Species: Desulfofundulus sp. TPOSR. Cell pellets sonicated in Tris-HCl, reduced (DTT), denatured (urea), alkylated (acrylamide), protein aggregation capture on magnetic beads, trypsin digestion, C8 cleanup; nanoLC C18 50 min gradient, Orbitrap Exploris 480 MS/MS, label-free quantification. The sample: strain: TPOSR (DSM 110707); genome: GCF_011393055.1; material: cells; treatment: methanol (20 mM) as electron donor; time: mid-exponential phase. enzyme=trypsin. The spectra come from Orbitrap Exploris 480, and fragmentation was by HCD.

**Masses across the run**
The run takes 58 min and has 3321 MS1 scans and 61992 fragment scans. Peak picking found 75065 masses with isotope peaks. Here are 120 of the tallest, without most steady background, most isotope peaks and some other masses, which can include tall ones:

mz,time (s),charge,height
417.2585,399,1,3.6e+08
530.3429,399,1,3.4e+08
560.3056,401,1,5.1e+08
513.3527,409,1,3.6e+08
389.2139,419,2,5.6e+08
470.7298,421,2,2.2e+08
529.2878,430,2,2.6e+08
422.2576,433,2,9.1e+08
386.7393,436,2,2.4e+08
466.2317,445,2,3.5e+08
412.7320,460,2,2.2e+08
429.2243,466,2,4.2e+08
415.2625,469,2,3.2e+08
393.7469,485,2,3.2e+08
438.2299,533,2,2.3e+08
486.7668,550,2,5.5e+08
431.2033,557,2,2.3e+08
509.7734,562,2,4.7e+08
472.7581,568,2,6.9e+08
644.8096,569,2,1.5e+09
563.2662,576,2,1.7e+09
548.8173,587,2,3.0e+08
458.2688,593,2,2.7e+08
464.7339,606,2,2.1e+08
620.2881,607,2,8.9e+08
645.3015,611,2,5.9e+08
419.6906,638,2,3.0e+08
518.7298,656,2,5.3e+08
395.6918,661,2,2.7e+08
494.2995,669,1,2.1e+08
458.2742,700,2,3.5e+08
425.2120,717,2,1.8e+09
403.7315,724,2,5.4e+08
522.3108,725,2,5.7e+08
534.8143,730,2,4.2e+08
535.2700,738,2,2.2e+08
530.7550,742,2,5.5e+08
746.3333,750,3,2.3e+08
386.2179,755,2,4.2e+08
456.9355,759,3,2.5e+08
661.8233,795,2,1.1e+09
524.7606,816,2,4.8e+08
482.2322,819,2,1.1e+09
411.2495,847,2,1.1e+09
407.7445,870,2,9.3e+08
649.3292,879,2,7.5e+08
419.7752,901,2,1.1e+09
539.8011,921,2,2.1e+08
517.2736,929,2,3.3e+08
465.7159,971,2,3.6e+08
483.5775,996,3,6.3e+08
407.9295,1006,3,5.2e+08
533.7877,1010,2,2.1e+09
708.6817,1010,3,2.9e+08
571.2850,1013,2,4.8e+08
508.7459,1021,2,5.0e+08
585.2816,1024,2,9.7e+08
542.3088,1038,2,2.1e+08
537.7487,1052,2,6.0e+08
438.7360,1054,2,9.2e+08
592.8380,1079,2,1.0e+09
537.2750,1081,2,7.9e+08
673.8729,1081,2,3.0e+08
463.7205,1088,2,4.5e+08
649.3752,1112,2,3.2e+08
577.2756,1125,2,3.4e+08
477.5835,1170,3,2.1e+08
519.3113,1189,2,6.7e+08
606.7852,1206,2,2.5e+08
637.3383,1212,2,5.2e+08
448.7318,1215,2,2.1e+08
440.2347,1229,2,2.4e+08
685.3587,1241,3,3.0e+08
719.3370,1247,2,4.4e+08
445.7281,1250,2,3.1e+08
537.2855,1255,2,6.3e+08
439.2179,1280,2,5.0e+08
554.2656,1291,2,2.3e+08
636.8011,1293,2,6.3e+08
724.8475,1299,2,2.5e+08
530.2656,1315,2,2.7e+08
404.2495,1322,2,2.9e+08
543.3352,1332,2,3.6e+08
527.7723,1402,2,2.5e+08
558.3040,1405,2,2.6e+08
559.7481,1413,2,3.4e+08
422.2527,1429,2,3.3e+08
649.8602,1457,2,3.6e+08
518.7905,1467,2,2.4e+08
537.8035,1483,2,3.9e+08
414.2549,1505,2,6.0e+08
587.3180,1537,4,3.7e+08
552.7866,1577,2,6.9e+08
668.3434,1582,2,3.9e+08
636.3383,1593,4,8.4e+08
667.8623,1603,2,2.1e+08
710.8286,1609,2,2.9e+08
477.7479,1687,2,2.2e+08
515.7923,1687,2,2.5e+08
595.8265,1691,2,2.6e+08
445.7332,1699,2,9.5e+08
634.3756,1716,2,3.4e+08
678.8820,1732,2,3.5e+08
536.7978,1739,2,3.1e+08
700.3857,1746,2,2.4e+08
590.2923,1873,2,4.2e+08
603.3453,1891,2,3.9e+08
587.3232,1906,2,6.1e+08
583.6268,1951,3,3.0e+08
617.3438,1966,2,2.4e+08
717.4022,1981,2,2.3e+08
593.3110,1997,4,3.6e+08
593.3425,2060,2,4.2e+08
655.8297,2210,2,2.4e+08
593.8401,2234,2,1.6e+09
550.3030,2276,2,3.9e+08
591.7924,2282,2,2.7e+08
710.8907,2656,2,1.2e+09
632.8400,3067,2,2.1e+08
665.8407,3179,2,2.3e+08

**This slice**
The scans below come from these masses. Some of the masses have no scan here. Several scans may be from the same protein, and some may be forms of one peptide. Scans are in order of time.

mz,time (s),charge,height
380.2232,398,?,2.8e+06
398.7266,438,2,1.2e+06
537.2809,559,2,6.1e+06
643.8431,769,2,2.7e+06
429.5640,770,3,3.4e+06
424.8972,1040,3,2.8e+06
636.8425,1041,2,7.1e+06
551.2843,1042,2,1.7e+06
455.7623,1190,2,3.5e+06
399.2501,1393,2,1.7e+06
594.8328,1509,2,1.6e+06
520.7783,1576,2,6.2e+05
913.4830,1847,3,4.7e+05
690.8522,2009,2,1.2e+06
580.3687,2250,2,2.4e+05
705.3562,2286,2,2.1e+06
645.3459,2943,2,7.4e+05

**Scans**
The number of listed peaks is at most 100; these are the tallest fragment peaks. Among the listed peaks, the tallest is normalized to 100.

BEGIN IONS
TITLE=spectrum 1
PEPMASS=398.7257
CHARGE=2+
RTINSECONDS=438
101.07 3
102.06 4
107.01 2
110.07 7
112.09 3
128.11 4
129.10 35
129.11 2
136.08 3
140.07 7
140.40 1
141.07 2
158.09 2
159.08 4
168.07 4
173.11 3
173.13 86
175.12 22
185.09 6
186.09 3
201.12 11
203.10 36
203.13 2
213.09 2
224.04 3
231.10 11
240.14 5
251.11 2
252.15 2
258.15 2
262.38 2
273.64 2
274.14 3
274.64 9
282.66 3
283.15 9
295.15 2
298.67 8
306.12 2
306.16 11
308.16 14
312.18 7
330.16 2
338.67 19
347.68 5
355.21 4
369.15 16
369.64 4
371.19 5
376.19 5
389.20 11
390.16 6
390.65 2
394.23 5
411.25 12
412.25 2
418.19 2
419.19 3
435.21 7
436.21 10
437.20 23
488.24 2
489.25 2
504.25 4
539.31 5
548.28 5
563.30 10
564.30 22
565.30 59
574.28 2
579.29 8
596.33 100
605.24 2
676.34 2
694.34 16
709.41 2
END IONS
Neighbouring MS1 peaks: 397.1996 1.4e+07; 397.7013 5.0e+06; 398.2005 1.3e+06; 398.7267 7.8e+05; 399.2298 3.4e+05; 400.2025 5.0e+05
Plausible peptides:
- SIGQVHR: 0.99
Source protein: AarF/ABC1/UbiB kinase family protein (GFC01_04715, A0A6N7IPP6, Desulfofundulus thermobenzoicus)
Interpreted peaks:
ion	m/z
y1	175.12
y2	312.18
y3	411.25
y4	539.31
y5	596.33
y5²⁺	298.67
y6	709.41
y6²⁺	355.21
b2	201.12
b3	258.15
y1-NH3	158.09
y2-NH3	295.15
b3-H2O	240.14
a2	173.13
imm(Q)	101.07
imm(H)	110.07
imm(R-NH3)	112.09
imm(R)	129.11

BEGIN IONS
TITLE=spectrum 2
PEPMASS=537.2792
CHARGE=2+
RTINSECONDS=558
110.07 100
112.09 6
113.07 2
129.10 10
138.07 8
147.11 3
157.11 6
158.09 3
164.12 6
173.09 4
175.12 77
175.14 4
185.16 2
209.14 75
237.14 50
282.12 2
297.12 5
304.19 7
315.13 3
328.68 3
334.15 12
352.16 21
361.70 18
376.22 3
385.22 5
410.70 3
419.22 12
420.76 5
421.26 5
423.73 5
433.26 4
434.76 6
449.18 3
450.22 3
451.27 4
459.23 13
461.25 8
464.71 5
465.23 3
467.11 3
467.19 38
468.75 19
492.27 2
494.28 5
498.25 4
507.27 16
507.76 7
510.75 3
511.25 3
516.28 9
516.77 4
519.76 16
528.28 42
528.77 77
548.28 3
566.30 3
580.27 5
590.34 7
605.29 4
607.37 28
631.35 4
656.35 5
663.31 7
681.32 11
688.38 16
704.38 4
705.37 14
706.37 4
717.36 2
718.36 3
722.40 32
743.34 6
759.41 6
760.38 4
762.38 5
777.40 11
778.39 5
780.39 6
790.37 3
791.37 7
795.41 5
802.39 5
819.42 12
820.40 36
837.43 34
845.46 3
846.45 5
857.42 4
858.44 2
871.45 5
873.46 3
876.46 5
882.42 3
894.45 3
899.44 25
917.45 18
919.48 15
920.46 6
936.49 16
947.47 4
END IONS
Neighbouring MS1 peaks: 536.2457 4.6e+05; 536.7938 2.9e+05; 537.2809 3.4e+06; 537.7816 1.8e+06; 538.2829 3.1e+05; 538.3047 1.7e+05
Plausible peptides:
- HVDDIYRR: 0.99
Source protein: Adenylosuccinate lyase (GFC01_14605, A0A6N7IVJ5, Desulfofundulus thermobenzoicus)
Interpreted peaks:
ion	m/z
y1	175.12
y3	494.28
y4	607.37
y4²⁺	304.19
y5	722.40
y5²⁺	361.70
y6	837.43
y6²⁺	419.22
y7	936.49
y7²⁺	468.75
b2	237.14
b3	352.16
b4	467.19
b5	580.27
b6	743.34
b7	899.44
b7²⁺	450.22
y1-H2O	157.11
y1-NH3	158.09
y4-NH3	590.34
y5-H2O	704.38
y5-NH3	705.37
y6-H2O	819.42
y6-NH3	820.40
y6-NH3²⁺	410.70
y7-NH3	919.48
b3-H2O	334.15
b4-H2O	449.18
b7-NH3	882.42
a2	209.14
a7	871.45
precursor-H2O²⁺	528.28
precursor-NH3²⁺	528.77
imm(H)	110.07
imm(R-NH3)	112.09

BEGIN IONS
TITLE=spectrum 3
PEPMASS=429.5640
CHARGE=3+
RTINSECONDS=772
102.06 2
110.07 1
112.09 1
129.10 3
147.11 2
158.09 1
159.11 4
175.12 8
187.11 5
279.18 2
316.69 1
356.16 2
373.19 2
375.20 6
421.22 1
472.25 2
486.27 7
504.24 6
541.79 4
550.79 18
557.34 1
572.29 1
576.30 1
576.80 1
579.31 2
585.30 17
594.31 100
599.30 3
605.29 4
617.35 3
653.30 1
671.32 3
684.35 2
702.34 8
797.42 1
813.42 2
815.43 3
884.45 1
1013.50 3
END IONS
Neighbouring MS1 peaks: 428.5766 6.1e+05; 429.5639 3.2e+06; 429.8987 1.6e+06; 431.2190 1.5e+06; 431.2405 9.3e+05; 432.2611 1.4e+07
Plausible peptides:
- VSERLPTEAER: 0.99
Source protein: TFIIE alpha subunit (SAMN02745219_02294, A0A1M6IDX7, Desulfofundulus thermosubterraneus)
Interpreted peaks:
ion	m/z
y1	175.12
y3	375.20
y4	504.24
y5	605.29
y6	702.34
y7	815.43
y8²⁺	486.27
y9²⁺	550.79
y10²⁺	594.31
b2	187.11
b4	472.25
y1-NH3	158.09
y7-H2O	797.42
y9-H2O²⁺	541.79
y10-H2O²⁺	585.30
a2	159.11
int SER	373.19
imm(E)	102.06
imm(R-NH3)	112.09

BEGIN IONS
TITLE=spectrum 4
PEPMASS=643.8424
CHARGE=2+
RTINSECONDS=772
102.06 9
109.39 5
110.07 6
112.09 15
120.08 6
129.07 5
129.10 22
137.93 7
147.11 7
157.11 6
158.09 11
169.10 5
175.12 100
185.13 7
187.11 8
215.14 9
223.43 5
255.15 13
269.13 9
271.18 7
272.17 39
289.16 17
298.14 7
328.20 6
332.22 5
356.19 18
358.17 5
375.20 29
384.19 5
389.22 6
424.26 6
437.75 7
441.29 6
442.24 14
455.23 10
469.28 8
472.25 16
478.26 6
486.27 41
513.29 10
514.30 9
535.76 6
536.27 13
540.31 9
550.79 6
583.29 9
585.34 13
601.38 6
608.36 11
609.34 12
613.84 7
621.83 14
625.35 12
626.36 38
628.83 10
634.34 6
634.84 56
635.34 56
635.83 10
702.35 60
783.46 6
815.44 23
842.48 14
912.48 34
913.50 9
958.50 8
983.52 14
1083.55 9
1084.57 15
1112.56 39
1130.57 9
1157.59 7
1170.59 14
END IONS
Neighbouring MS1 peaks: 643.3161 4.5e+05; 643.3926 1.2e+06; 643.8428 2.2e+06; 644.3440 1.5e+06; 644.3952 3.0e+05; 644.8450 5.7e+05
Same neutral mass as scan 3, at another charge and at about the same time. The peaks in common include scan 3's b2, b4, y1, y3, y6, y7, y8²⁺ and y9²⁺.
Plausible peptides:
- VSERLPTEAER: 0.99
Source protein: TFIIE alpha subunit (SAMN02745219_02294, A0A1M6IDX7, Desulfofundulus thermosubterraneus)
Interpreted peaks:
ion	m/z
y1	175.12
y3	375.20
y6	702.35
y7	815.44
y8²⁺	486.27
y9²⁺	550.79
b2	187.11
b4	472.25
b5	585.34
b8	912.48
b9	983.52
b10	1112.56
y1-H2O	157.11
y1-NH3	158.09
y3-NH3	358.17
y9-NH3	1083.55
y10-NH3	1170.59
b2-H2O	169.10
b3-H2O	298.14
b4-NH3	455.23
a10	1084.57
precursor-H2O²⁺	634.84
precursor-NH3²⁺	635.34
imm(E)	102.06
imm(R-NH3)	112.09

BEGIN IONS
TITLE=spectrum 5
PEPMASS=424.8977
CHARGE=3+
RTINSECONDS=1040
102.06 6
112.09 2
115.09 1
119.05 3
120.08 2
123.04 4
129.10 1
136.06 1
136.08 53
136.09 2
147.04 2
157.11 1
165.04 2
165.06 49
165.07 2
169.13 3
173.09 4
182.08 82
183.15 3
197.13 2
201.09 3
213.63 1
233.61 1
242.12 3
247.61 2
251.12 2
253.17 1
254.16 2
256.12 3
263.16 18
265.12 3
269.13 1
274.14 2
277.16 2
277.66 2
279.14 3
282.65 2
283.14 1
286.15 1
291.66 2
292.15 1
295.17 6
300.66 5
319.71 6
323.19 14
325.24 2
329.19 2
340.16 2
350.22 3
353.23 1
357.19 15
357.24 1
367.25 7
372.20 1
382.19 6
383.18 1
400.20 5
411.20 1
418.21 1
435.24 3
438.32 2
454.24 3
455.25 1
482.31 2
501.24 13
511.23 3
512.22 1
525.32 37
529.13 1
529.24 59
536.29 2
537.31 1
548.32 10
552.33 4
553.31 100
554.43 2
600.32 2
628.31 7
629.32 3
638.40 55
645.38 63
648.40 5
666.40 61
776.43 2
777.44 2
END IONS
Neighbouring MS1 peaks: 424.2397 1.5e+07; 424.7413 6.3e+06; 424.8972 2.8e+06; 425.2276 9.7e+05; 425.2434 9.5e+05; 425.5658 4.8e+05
Plausible peptides:
- ERNEVPLRPY: 0.99
Source protein: Indolepyruvate oxidoreductase subunit IorA (SAMN02745219_02830, A0A1M6KAT7, Desulfofundulus thermosubterraneus)
Interpreted peaks:
ion	m/z
y1	182.08
y2	279.14
y3	435.24
y4	548.32
y5	645.38
y5²⁺	323.19
b2	286.15
b3	400.20
b4	529.24
b4²⁺	265.12
b5	628.31
y3-NH3	418.21
b2-NH3	269.13
b3-H2O	382.19
b4-H2O	511.23
b4-H2O²⁺	256.12
a1	102.06
a3	372.20
a4	501.24
a5	600.32
int VP-CO	169.13
int VP	197.13
int RP	254.16
int PLR	367.25
imm(R-NH3)	112.09
imm(Y)	136.08

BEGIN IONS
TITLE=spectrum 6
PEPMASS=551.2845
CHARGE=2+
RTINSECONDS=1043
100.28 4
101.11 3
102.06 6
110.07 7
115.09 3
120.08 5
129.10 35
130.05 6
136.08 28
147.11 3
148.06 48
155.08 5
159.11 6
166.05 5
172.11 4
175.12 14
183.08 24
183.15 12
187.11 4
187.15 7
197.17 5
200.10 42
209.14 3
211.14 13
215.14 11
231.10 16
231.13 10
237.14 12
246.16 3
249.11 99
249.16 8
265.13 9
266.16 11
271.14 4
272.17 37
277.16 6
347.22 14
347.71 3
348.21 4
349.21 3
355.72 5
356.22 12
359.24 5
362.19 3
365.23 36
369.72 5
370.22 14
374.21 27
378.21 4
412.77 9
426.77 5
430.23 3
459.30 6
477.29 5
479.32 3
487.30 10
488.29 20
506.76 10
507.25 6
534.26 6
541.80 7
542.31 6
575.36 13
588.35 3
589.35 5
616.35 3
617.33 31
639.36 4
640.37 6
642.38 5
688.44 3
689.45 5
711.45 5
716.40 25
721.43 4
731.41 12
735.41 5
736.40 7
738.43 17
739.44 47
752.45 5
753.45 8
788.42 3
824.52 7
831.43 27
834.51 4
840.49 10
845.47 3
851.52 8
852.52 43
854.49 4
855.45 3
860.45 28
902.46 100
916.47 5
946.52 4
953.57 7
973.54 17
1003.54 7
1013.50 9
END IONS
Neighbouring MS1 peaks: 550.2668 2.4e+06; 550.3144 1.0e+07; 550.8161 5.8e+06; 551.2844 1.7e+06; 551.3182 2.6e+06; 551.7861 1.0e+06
Plausible peptides:
- AQADVEELAR: 0.99
Source protein: Ornithine carbamoyltransferase (SAMN02745219_02488, A0A1M6J1M7, Desulfofundulus thermosubterraneus)
Interpreted peaks:
ion	m/z
y1	175.12
y2	246.16
y3	359.24
y4	488.29
y5	617.33
y6	716.40
y7	831.43
y8	902.46
b2	200.10
b3	271.14
y9-NH3	1013.50
y9-H2O²⁺	506.76
y9-NH3²⁺	507.25
b2-NH3	183.08
a2	172.11
imm(E)	102.06

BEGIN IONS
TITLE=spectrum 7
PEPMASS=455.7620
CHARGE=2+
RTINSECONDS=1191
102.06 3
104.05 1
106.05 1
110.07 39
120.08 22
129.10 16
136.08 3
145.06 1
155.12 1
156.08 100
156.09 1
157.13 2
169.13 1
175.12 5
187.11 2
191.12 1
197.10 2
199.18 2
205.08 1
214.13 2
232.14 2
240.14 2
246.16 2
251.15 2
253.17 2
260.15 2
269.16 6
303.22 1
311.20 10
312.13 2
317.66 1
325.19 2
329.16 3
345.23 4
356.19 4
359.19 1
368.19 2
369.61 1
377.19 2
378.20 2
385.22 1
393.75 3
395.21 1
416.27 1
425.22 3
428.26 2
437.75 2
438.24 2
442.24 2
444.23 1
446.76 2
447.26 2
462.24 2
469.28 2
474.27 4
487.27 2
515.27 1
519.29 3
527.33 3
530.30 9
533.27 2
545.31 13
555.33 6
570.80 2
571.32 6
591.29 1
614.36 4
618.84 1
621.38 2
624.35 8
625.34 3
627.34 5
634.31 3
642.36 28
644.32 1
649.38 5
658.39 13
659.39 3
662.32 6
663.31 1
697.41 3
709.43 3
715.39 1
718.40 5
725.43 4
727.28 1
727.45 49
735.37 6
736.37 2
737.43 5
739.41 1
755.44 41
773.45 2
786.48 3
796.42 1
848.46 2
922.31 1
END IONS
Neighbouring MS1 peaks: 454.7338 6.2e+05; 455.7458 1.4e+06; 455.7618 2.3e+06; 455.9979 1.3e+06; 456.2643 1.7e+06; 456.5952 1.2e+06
Plausible peptides:
- GRDLLSLH: 0.99
Source protein: Ornithine carbamoyltransferase (SAMN02745219_02488, A0A1M6J1M7, Desulfofundulus thermosubterraneus)
Interpreted peaks:
ion	m/z
y1	156.08
y2	269.16
y3	356.19
y4	469.28
b2	214.13
b3	329.16
b4	442.24
b5	555.33
b6	642.36
b7	755.44
y2-H2O	251.15
b2-NH3	197.10
b3-NH3	312.13
b4-NH3	425.22
b6-H2O	624.35
b7-H2O	737.43
a6	614.36
a7	727.45
int RDL	385.22
imm(H)	110.07

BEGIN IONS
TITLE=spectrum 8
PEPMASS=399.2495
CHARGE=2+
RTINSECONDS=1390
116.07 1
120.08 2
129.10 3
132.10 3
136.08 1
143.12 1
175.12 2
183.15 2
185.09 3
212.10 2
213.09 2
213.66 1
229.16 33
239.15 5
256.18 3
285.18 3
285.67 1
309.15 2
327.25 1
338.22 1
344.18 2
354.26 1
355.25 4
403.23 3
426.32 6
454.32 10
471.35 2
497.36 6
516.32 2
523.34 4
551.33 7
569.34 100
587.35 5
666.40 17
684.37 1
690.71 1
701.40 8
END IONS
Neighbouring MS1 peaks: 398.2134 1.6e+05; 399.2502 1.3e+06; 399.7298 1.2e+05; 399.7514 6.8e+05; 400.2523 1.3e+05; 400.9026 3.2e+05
Plausible peptides:
- VRVVDPL: 0.98
Source protein: Indolepyruvate oxidoreductase subunit IorA (SAMN02745219_02830, A0A1M6KAT7, Desulfofundulus thermosubterraneus)
Interpreted peaks:
ion	m/z
y1	132.10
y2	229.16
y3	344.18
b2	256.18
b3	355.25
b4	454.32
b5	569.34
b5²⁺	285.18
b6	666.40
b2-NH3	239.15
b3-NH3	338.22
b5-H2O	551.33
a3	327.25
a4	426.32
int DP-CO	185.09
int DP	213.09

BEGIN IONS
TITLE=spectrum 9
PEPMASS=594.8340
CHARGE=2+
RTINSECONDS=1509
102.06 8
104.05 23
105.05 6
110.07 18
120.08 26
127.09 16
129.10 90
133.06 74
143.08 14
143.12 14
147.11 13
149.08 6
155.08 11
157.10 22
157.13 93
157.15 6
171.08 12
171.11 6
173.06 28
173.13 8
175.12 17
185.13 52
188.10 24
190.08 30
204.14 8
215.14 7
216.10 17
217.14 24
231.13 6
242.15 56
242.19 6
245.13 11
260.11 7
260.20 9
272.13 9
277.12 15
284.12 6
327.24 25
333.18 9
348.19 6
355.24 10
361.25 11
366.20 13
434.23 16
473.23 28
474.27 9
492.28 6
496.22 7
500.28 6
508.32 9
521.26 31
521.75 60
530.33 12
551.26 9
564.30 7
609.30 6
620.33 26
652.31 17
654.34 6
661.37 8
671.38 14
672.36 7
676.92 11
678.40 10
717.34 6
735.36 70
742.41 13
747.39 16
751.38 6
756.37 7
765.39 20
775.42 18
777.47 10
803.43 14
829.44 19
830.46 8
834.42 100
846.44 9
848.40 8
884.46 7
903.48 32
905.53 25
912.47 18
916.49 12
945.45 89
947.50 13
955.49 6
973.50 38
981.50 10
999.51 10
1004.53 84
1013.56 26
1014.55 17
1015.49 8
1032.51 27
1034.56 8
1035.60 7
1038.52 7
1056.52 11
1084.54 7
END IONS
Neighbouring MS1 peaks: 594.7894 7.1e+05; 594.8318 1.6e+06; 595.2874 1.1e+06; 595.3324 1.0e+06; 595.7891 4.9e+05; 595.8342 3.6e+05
Plausible peptides:
- ALGLVDVSTEGK: 0.99
Source protein: TFIIE alpha subunit (SAMN02745219_02294, A0A1M6IDX7, Desulfofundulus thermosubterraneus)
Interpreted peaks:
ion	m/z
y1	147.11
y2	204.14
y3	333.18
y4	434.23
y5	521.26
y6	620.33
y7	735.36
y8	834.42
y9	947.50
y9²⁺	474.27
y10	1004.53
b2	185.13
b3	242.15
b4	355.24
y1-H2O	129.10
y7-H2O	717.34
a2	157.13
a4	327.24
imm(E)	102.06

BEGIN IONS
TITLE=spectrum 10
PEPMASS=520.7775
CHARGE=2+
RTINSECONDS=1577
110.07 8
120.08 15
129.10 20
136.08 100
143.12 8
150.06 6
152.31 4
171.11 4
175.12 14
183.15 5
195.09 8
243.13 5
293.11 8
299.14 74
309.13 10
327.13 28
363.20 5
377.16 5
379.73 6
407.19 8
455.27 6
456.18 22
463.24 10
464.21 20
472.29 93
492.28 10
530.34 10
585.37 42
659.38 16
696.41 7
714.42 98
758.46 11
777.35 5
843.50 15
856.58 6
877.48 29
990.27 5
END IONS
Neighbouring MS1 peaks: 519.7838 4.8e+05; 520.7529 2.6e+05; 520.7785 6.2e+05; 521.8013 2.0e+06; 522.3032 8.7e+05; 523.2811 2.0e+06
Plausible peptides:
- YYEIPLSR: 0.99
Source protein: AarF/ABC1/UbiB kinase family protein (GFC01_04715, A0A6N7IPP6, Desulfofundulus thermobenzoicus)
Interpreted peaks:
ion	m/z
y1	175.12
y4	472.29
y5	585.37
y6	714.42
y7	877.48
b2	327.13
b3	456.18
y6-H2O	696.41
a2	299.14
int EI	243.13
int YE	293.11
imm(Y)	136.08

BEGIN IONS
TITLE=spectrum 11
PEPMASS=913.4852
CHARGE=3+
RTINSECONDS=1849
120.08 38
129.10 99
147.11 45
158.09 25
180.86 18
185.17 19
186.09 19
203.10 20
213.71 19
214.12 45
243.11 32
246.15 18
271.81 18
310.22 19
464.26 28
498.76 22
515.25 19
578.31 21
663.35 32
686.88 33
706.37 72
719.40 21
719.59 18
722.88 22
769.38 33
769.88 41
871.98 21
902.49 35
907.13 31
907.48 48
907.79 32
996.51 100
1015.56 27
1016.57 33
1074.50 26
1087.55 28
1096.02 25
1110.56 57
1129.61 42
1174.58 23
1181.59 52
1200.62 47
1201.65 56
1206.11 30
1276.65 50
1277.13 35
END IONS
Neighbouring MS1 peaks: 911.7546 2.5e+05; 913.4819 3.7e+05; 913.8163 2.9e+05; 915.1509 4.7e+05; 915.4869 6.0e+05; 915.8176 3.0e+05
Plausible peptides:
- NVIHNQPVLN[Deamidated]KDALANPEALEYFK: 0.55
- NVIHNQPVLNKDALANPEALEYFK picked at isotope +1: 0.35
Either deamidation, or the instrument picked a heavier isotope.
Source protein: Acetoacetyl-CoA synthetase (SAMN02745219_00774, A0A1M6CVI3, Desulfofundulus thermosubterraneus)
Interpreted peaks under the best match:
ion	m/z
y1	147.11
y8	996.51
y8²⁺	498.76
y9	1110.56
y10	1181.59
b2	214.12
b4	464.26
b5	578.31
b6	706.37
b8	902.49
b9	1015.56
b13²⁺	722.88
b16²⁺	871.98
y1-H2O	129.10
y11-H2O	1276.65
precursor-H2O³⁺	907.48
precursor-NH3³⁺	907.79
int AN-CO	158.09
int AN	186.09
int NQ	243.11
imm(F)	120.08
b9+i	1016.57

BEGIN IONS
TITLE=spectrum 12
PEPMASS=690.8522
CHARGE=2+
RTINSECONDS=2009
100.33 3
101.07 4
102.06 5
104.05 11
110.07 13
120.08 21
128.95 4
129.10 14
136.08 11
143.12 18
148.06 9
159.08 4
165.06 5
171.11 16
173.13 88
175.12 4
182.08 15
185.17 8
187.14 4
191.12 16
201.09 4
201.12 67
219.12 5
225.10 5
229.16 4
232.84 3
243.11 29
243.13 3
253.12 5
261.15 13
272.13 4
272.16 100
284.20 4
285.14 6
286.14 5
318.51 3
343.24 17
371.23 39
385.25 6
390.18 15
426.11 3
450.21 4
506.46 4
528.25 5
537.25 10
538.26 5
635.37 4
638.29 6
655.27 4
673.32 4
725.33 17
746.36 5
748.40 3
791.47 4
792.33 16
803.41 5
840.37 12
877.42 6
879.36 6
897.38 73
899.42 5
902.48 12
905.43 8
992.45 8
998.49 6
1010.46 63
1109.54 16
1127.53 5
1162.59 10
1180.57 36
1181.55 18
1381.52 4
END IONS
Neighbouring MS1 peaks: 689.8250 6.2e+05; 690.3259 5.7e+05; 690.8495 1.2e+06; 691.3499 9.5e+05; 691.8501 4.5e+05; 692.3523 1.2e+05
Plausible peptides:
- TVAVIGDSTFFHS: 0.90
Source protein: Indolepyruvate oxidoreductase subunit IorA (SAMN02745219_02830, A0A1M6KAT7, Desulfofundulus thermosubterraneus)
Interpreted peaks:
ion	m/z
y2	243.11
y3	390.18
y4	537.25
y6	725.33
y7	840.37
y8	897.38
y9	1010.46
y10	1109.54
y11	1180.57
b2	201.12
b3	272.16
b4	371.23
y2-H2O	225.10
y8-H2O	879.36
y9-H2O	992.45
a2	173.13
a4	343.24
int VA-CO	143.12
int VA	171.11
int AVI	284.20
int FH	285.14
int IGD	286.14
imm(H)	110.07
imm(F)	120.08

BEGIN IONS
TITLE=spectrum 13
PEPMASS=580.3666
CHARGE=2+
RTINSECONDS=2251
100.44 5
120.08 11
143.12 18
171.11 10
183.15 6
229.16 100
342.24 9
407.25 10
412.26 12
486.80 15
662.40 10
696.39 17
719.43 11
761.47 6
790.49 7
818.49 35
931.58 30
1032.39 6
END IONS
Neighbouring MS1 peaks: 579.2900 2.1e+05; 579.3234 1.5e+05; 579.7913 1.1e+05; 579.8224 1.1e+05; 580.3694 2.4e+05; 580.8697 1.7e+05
Plausible peptides:
- AVQLIHGVLPL: 0.99
Source protein: MarR family transcriptional regulator, 2-MHQ and catechol-resistance regulon repressor (SAMN02745219_00472, A0A1M6BPU9, Desulfofundulus thermosubterraneus)
Interpreted peaks:
ion	m/z
y2	229.16
y3	342.24
b2	171.11
b4	412.26
b6	662.40
b7	719.43
b8	818.49
b9	931.58
y9-NH3²⁺	486.80
a2	143.12
int IHGV	407.25

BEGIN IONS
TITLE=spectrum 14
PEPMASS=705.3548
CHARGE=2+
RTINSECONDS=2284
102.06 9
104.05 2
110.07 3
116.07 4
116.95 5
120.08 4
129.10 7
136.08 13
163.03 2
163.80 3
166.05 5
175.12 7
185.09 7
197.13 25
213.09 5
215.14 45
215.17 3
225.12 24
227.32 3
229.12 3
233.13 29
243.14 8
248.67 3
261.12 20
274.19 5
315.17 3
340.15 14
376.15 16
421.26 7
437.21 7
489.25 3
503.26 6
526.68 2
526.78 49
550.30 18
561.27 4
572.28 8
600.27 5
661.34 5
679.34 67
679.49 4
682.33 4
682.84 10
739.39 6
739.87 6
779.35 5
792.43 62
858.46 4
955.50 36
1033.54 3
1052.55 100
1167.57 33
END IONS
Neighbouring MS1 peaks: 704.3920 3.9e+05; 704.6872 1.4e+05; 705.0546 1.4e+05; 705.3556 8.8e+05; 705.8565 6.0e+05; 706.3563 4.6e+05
Plausible peptides:
- ELDPYIEEFVR: 0.99
Source protein: Indolepyruvate oxidoreductase subunit IorA (SAMN02745219_02830, A0A1M6KAT7, Desulfofundulus thermosubterraneus)
Interpreted peaks:
ion	m/z
y1	175.12
y2	274.19
y3	421.26
y4	550.30
y5	679.34
y6	792.43
y7	955.50
y8	1052.55
y8²⁺	526.78
y9	1167.57
b2	243.14
y5-H2O	661.34
b2-H2O	225.12
b3-H2O	340.15
b4-H2O	437.21
b5-H2O	600.27
a1	102.06
a2	215.14
int DP-CO	185.09
int DP	213.09
int LD	229.12
int PY-CO	233.13
int PY	261.12
int DPY	376.15
int PYIE	503.26
imm(F)	120.08
imm(Y)	136.08

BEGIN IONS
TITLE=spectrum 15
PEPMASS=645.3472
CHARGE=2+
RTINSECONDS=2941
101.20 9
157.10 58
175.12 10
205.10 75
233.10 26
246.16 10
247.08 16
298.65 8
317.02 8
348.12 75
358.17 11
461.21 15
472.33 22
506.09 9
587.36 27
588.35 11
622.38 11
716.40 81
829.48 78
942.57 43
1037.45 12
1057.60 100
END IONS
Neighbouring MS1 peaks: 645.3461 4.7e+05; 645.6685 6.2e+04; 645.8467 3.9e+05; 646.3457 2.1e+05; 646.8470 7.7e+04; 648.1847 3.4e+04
Plausible peptides:
- TMDLLEDLLAR: 0.99
Source protein: MarR family transcriptional regulator, 2-MHQ and catechol-resistance regulon repressor (SAMN02745219_00472, A0A1M6BPU9, Desulfofundulus thermosubterraneus)
Interpreted peaks:
ion	m/z
y1	175.12
y2	246.16
y4	472.33
y5	587.36
y6	716.40
y7	829.48
y8	942.57
y9	1057.60
b2	233.10
b3	348.12
b4	461.21
a2	205.10
int MD	247.08
int LED	358.17

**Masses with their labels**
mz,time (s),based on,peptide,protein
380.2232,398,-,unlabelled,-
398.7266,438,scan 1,SIGQVHR,AarF/ABC1/UbiB kinase family protein (A0A6N7IPP6)
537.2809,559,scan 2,HVDDIYRR,Adenylosuccinate lyase (A0A6N7IVJ5)
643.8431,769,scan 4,VSERLPTEAER,TFIIE alpha subunit (A0A1M6IDX7)
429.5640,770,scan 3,VSERLPTEAER,TFIIE alpha subunit (A0A1M6IDX7)
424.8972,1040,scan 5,ERNEVPLRPY,Indolepyruvate oxidoreductase subunit IorA (A0A1M6KAT7)
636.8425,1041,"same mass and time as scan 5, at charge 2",ERNEVPLRPY,Indolepyruvate oxidoreductase subunit IorA (A0A1M6KAT7)
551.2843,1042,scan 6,AQADVEELAR,Ornithine carbamoyltransferase (A0A1M6J1M7)
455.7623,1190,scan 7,GRDLLSLH,Ornithine carbamoyltransferase (A0A1M6J1M7)
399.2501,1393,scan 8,VRVVDPL,Indolepyruvate oxidoreductase subunit IorA (A0A1M6KAT7)
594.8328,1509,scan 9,ALGLVDVSTEGK,TFIIE alpha subunit (A0A1M6IDX7)
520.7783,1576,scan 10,YYEIPLSR,AarF/ABC1/UbiB kinase family protein (A0A6N7IPP6)
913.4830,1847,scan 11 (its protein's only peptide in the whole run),NVIHNQPVLN[Deamidated]KDALANPEALEYFK (uncertain),Acetoacetyl-CoA synthetase (A0A1M6CVI3) (rests on one peptide)
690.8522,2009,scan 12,TVAVIGDSTFFHS,Indolepyruvate oxidoreductase subunit IorA (A0A1M6KAT7)
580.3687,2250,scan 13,AVQLIHGVLPL,"MarR family transcriptional regulator, 2-MHQ and catechol-resistance regulon repressor (A0A1M6BPU9)"
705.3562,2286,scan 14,ELDPYIEEFVR,Indolepyruvate oxidoreductase subunit IorA (A0A1M6KAT7)
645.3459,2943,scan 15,TMDLLEDLLAR,"MarR family transcriptional regulator, 2-MHQ and catechol-resistance regulon repressor (A0A1M6BPU9)"

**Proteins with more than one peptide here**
- Scans 1 and 10: 2 peptides of AarF/ABC1/UbiB kinase family protein (GFC01_04715, A0A6N7IPP6, Desulfofundulus thermobenzoicus). These scans cover residues 140-146 and 371-378 of its 558 residues.
- Scans 3, 4 and 9: 2 peptides of TFIIE alpha subunit (SAMN02745219_02294, A0A1M6IDX7, Desulfofundulus thermosubterraneus). These scans cover residues 13-23 and 59-70 of its 91 residues.
- Scans 5, 8, 12 and 14: 4 peptides of Indolepyruvate oxidoreductase subunit IorA (SAMN02745219_02830, A0A1M6KAT7, Desulfofundulus thermosubterraneus). These scans cover residues 173-182, 279-289, 421-433 and 495-501 of its 597 residues.
- Scans 6 and 7: 2 peptides of Ornithine carbamoyltransferase (SAMN02745219_02488, A0A1M6J1M7, Desulfofundulus thermosubterraneus). These scans cover residues 7-14 and 111-120 of its 311 residues.
- Scans 13 and 15: 2 peptides of MarR family transcriptional regulator, 2-MHQ and catechol-resistance regulon repressor (SAMN02745219_00472, A0A1M6BPU9, Desulfofundulus thermosubterraneus). These scans cover residues 25-35 and 110-120 of its 154 residues.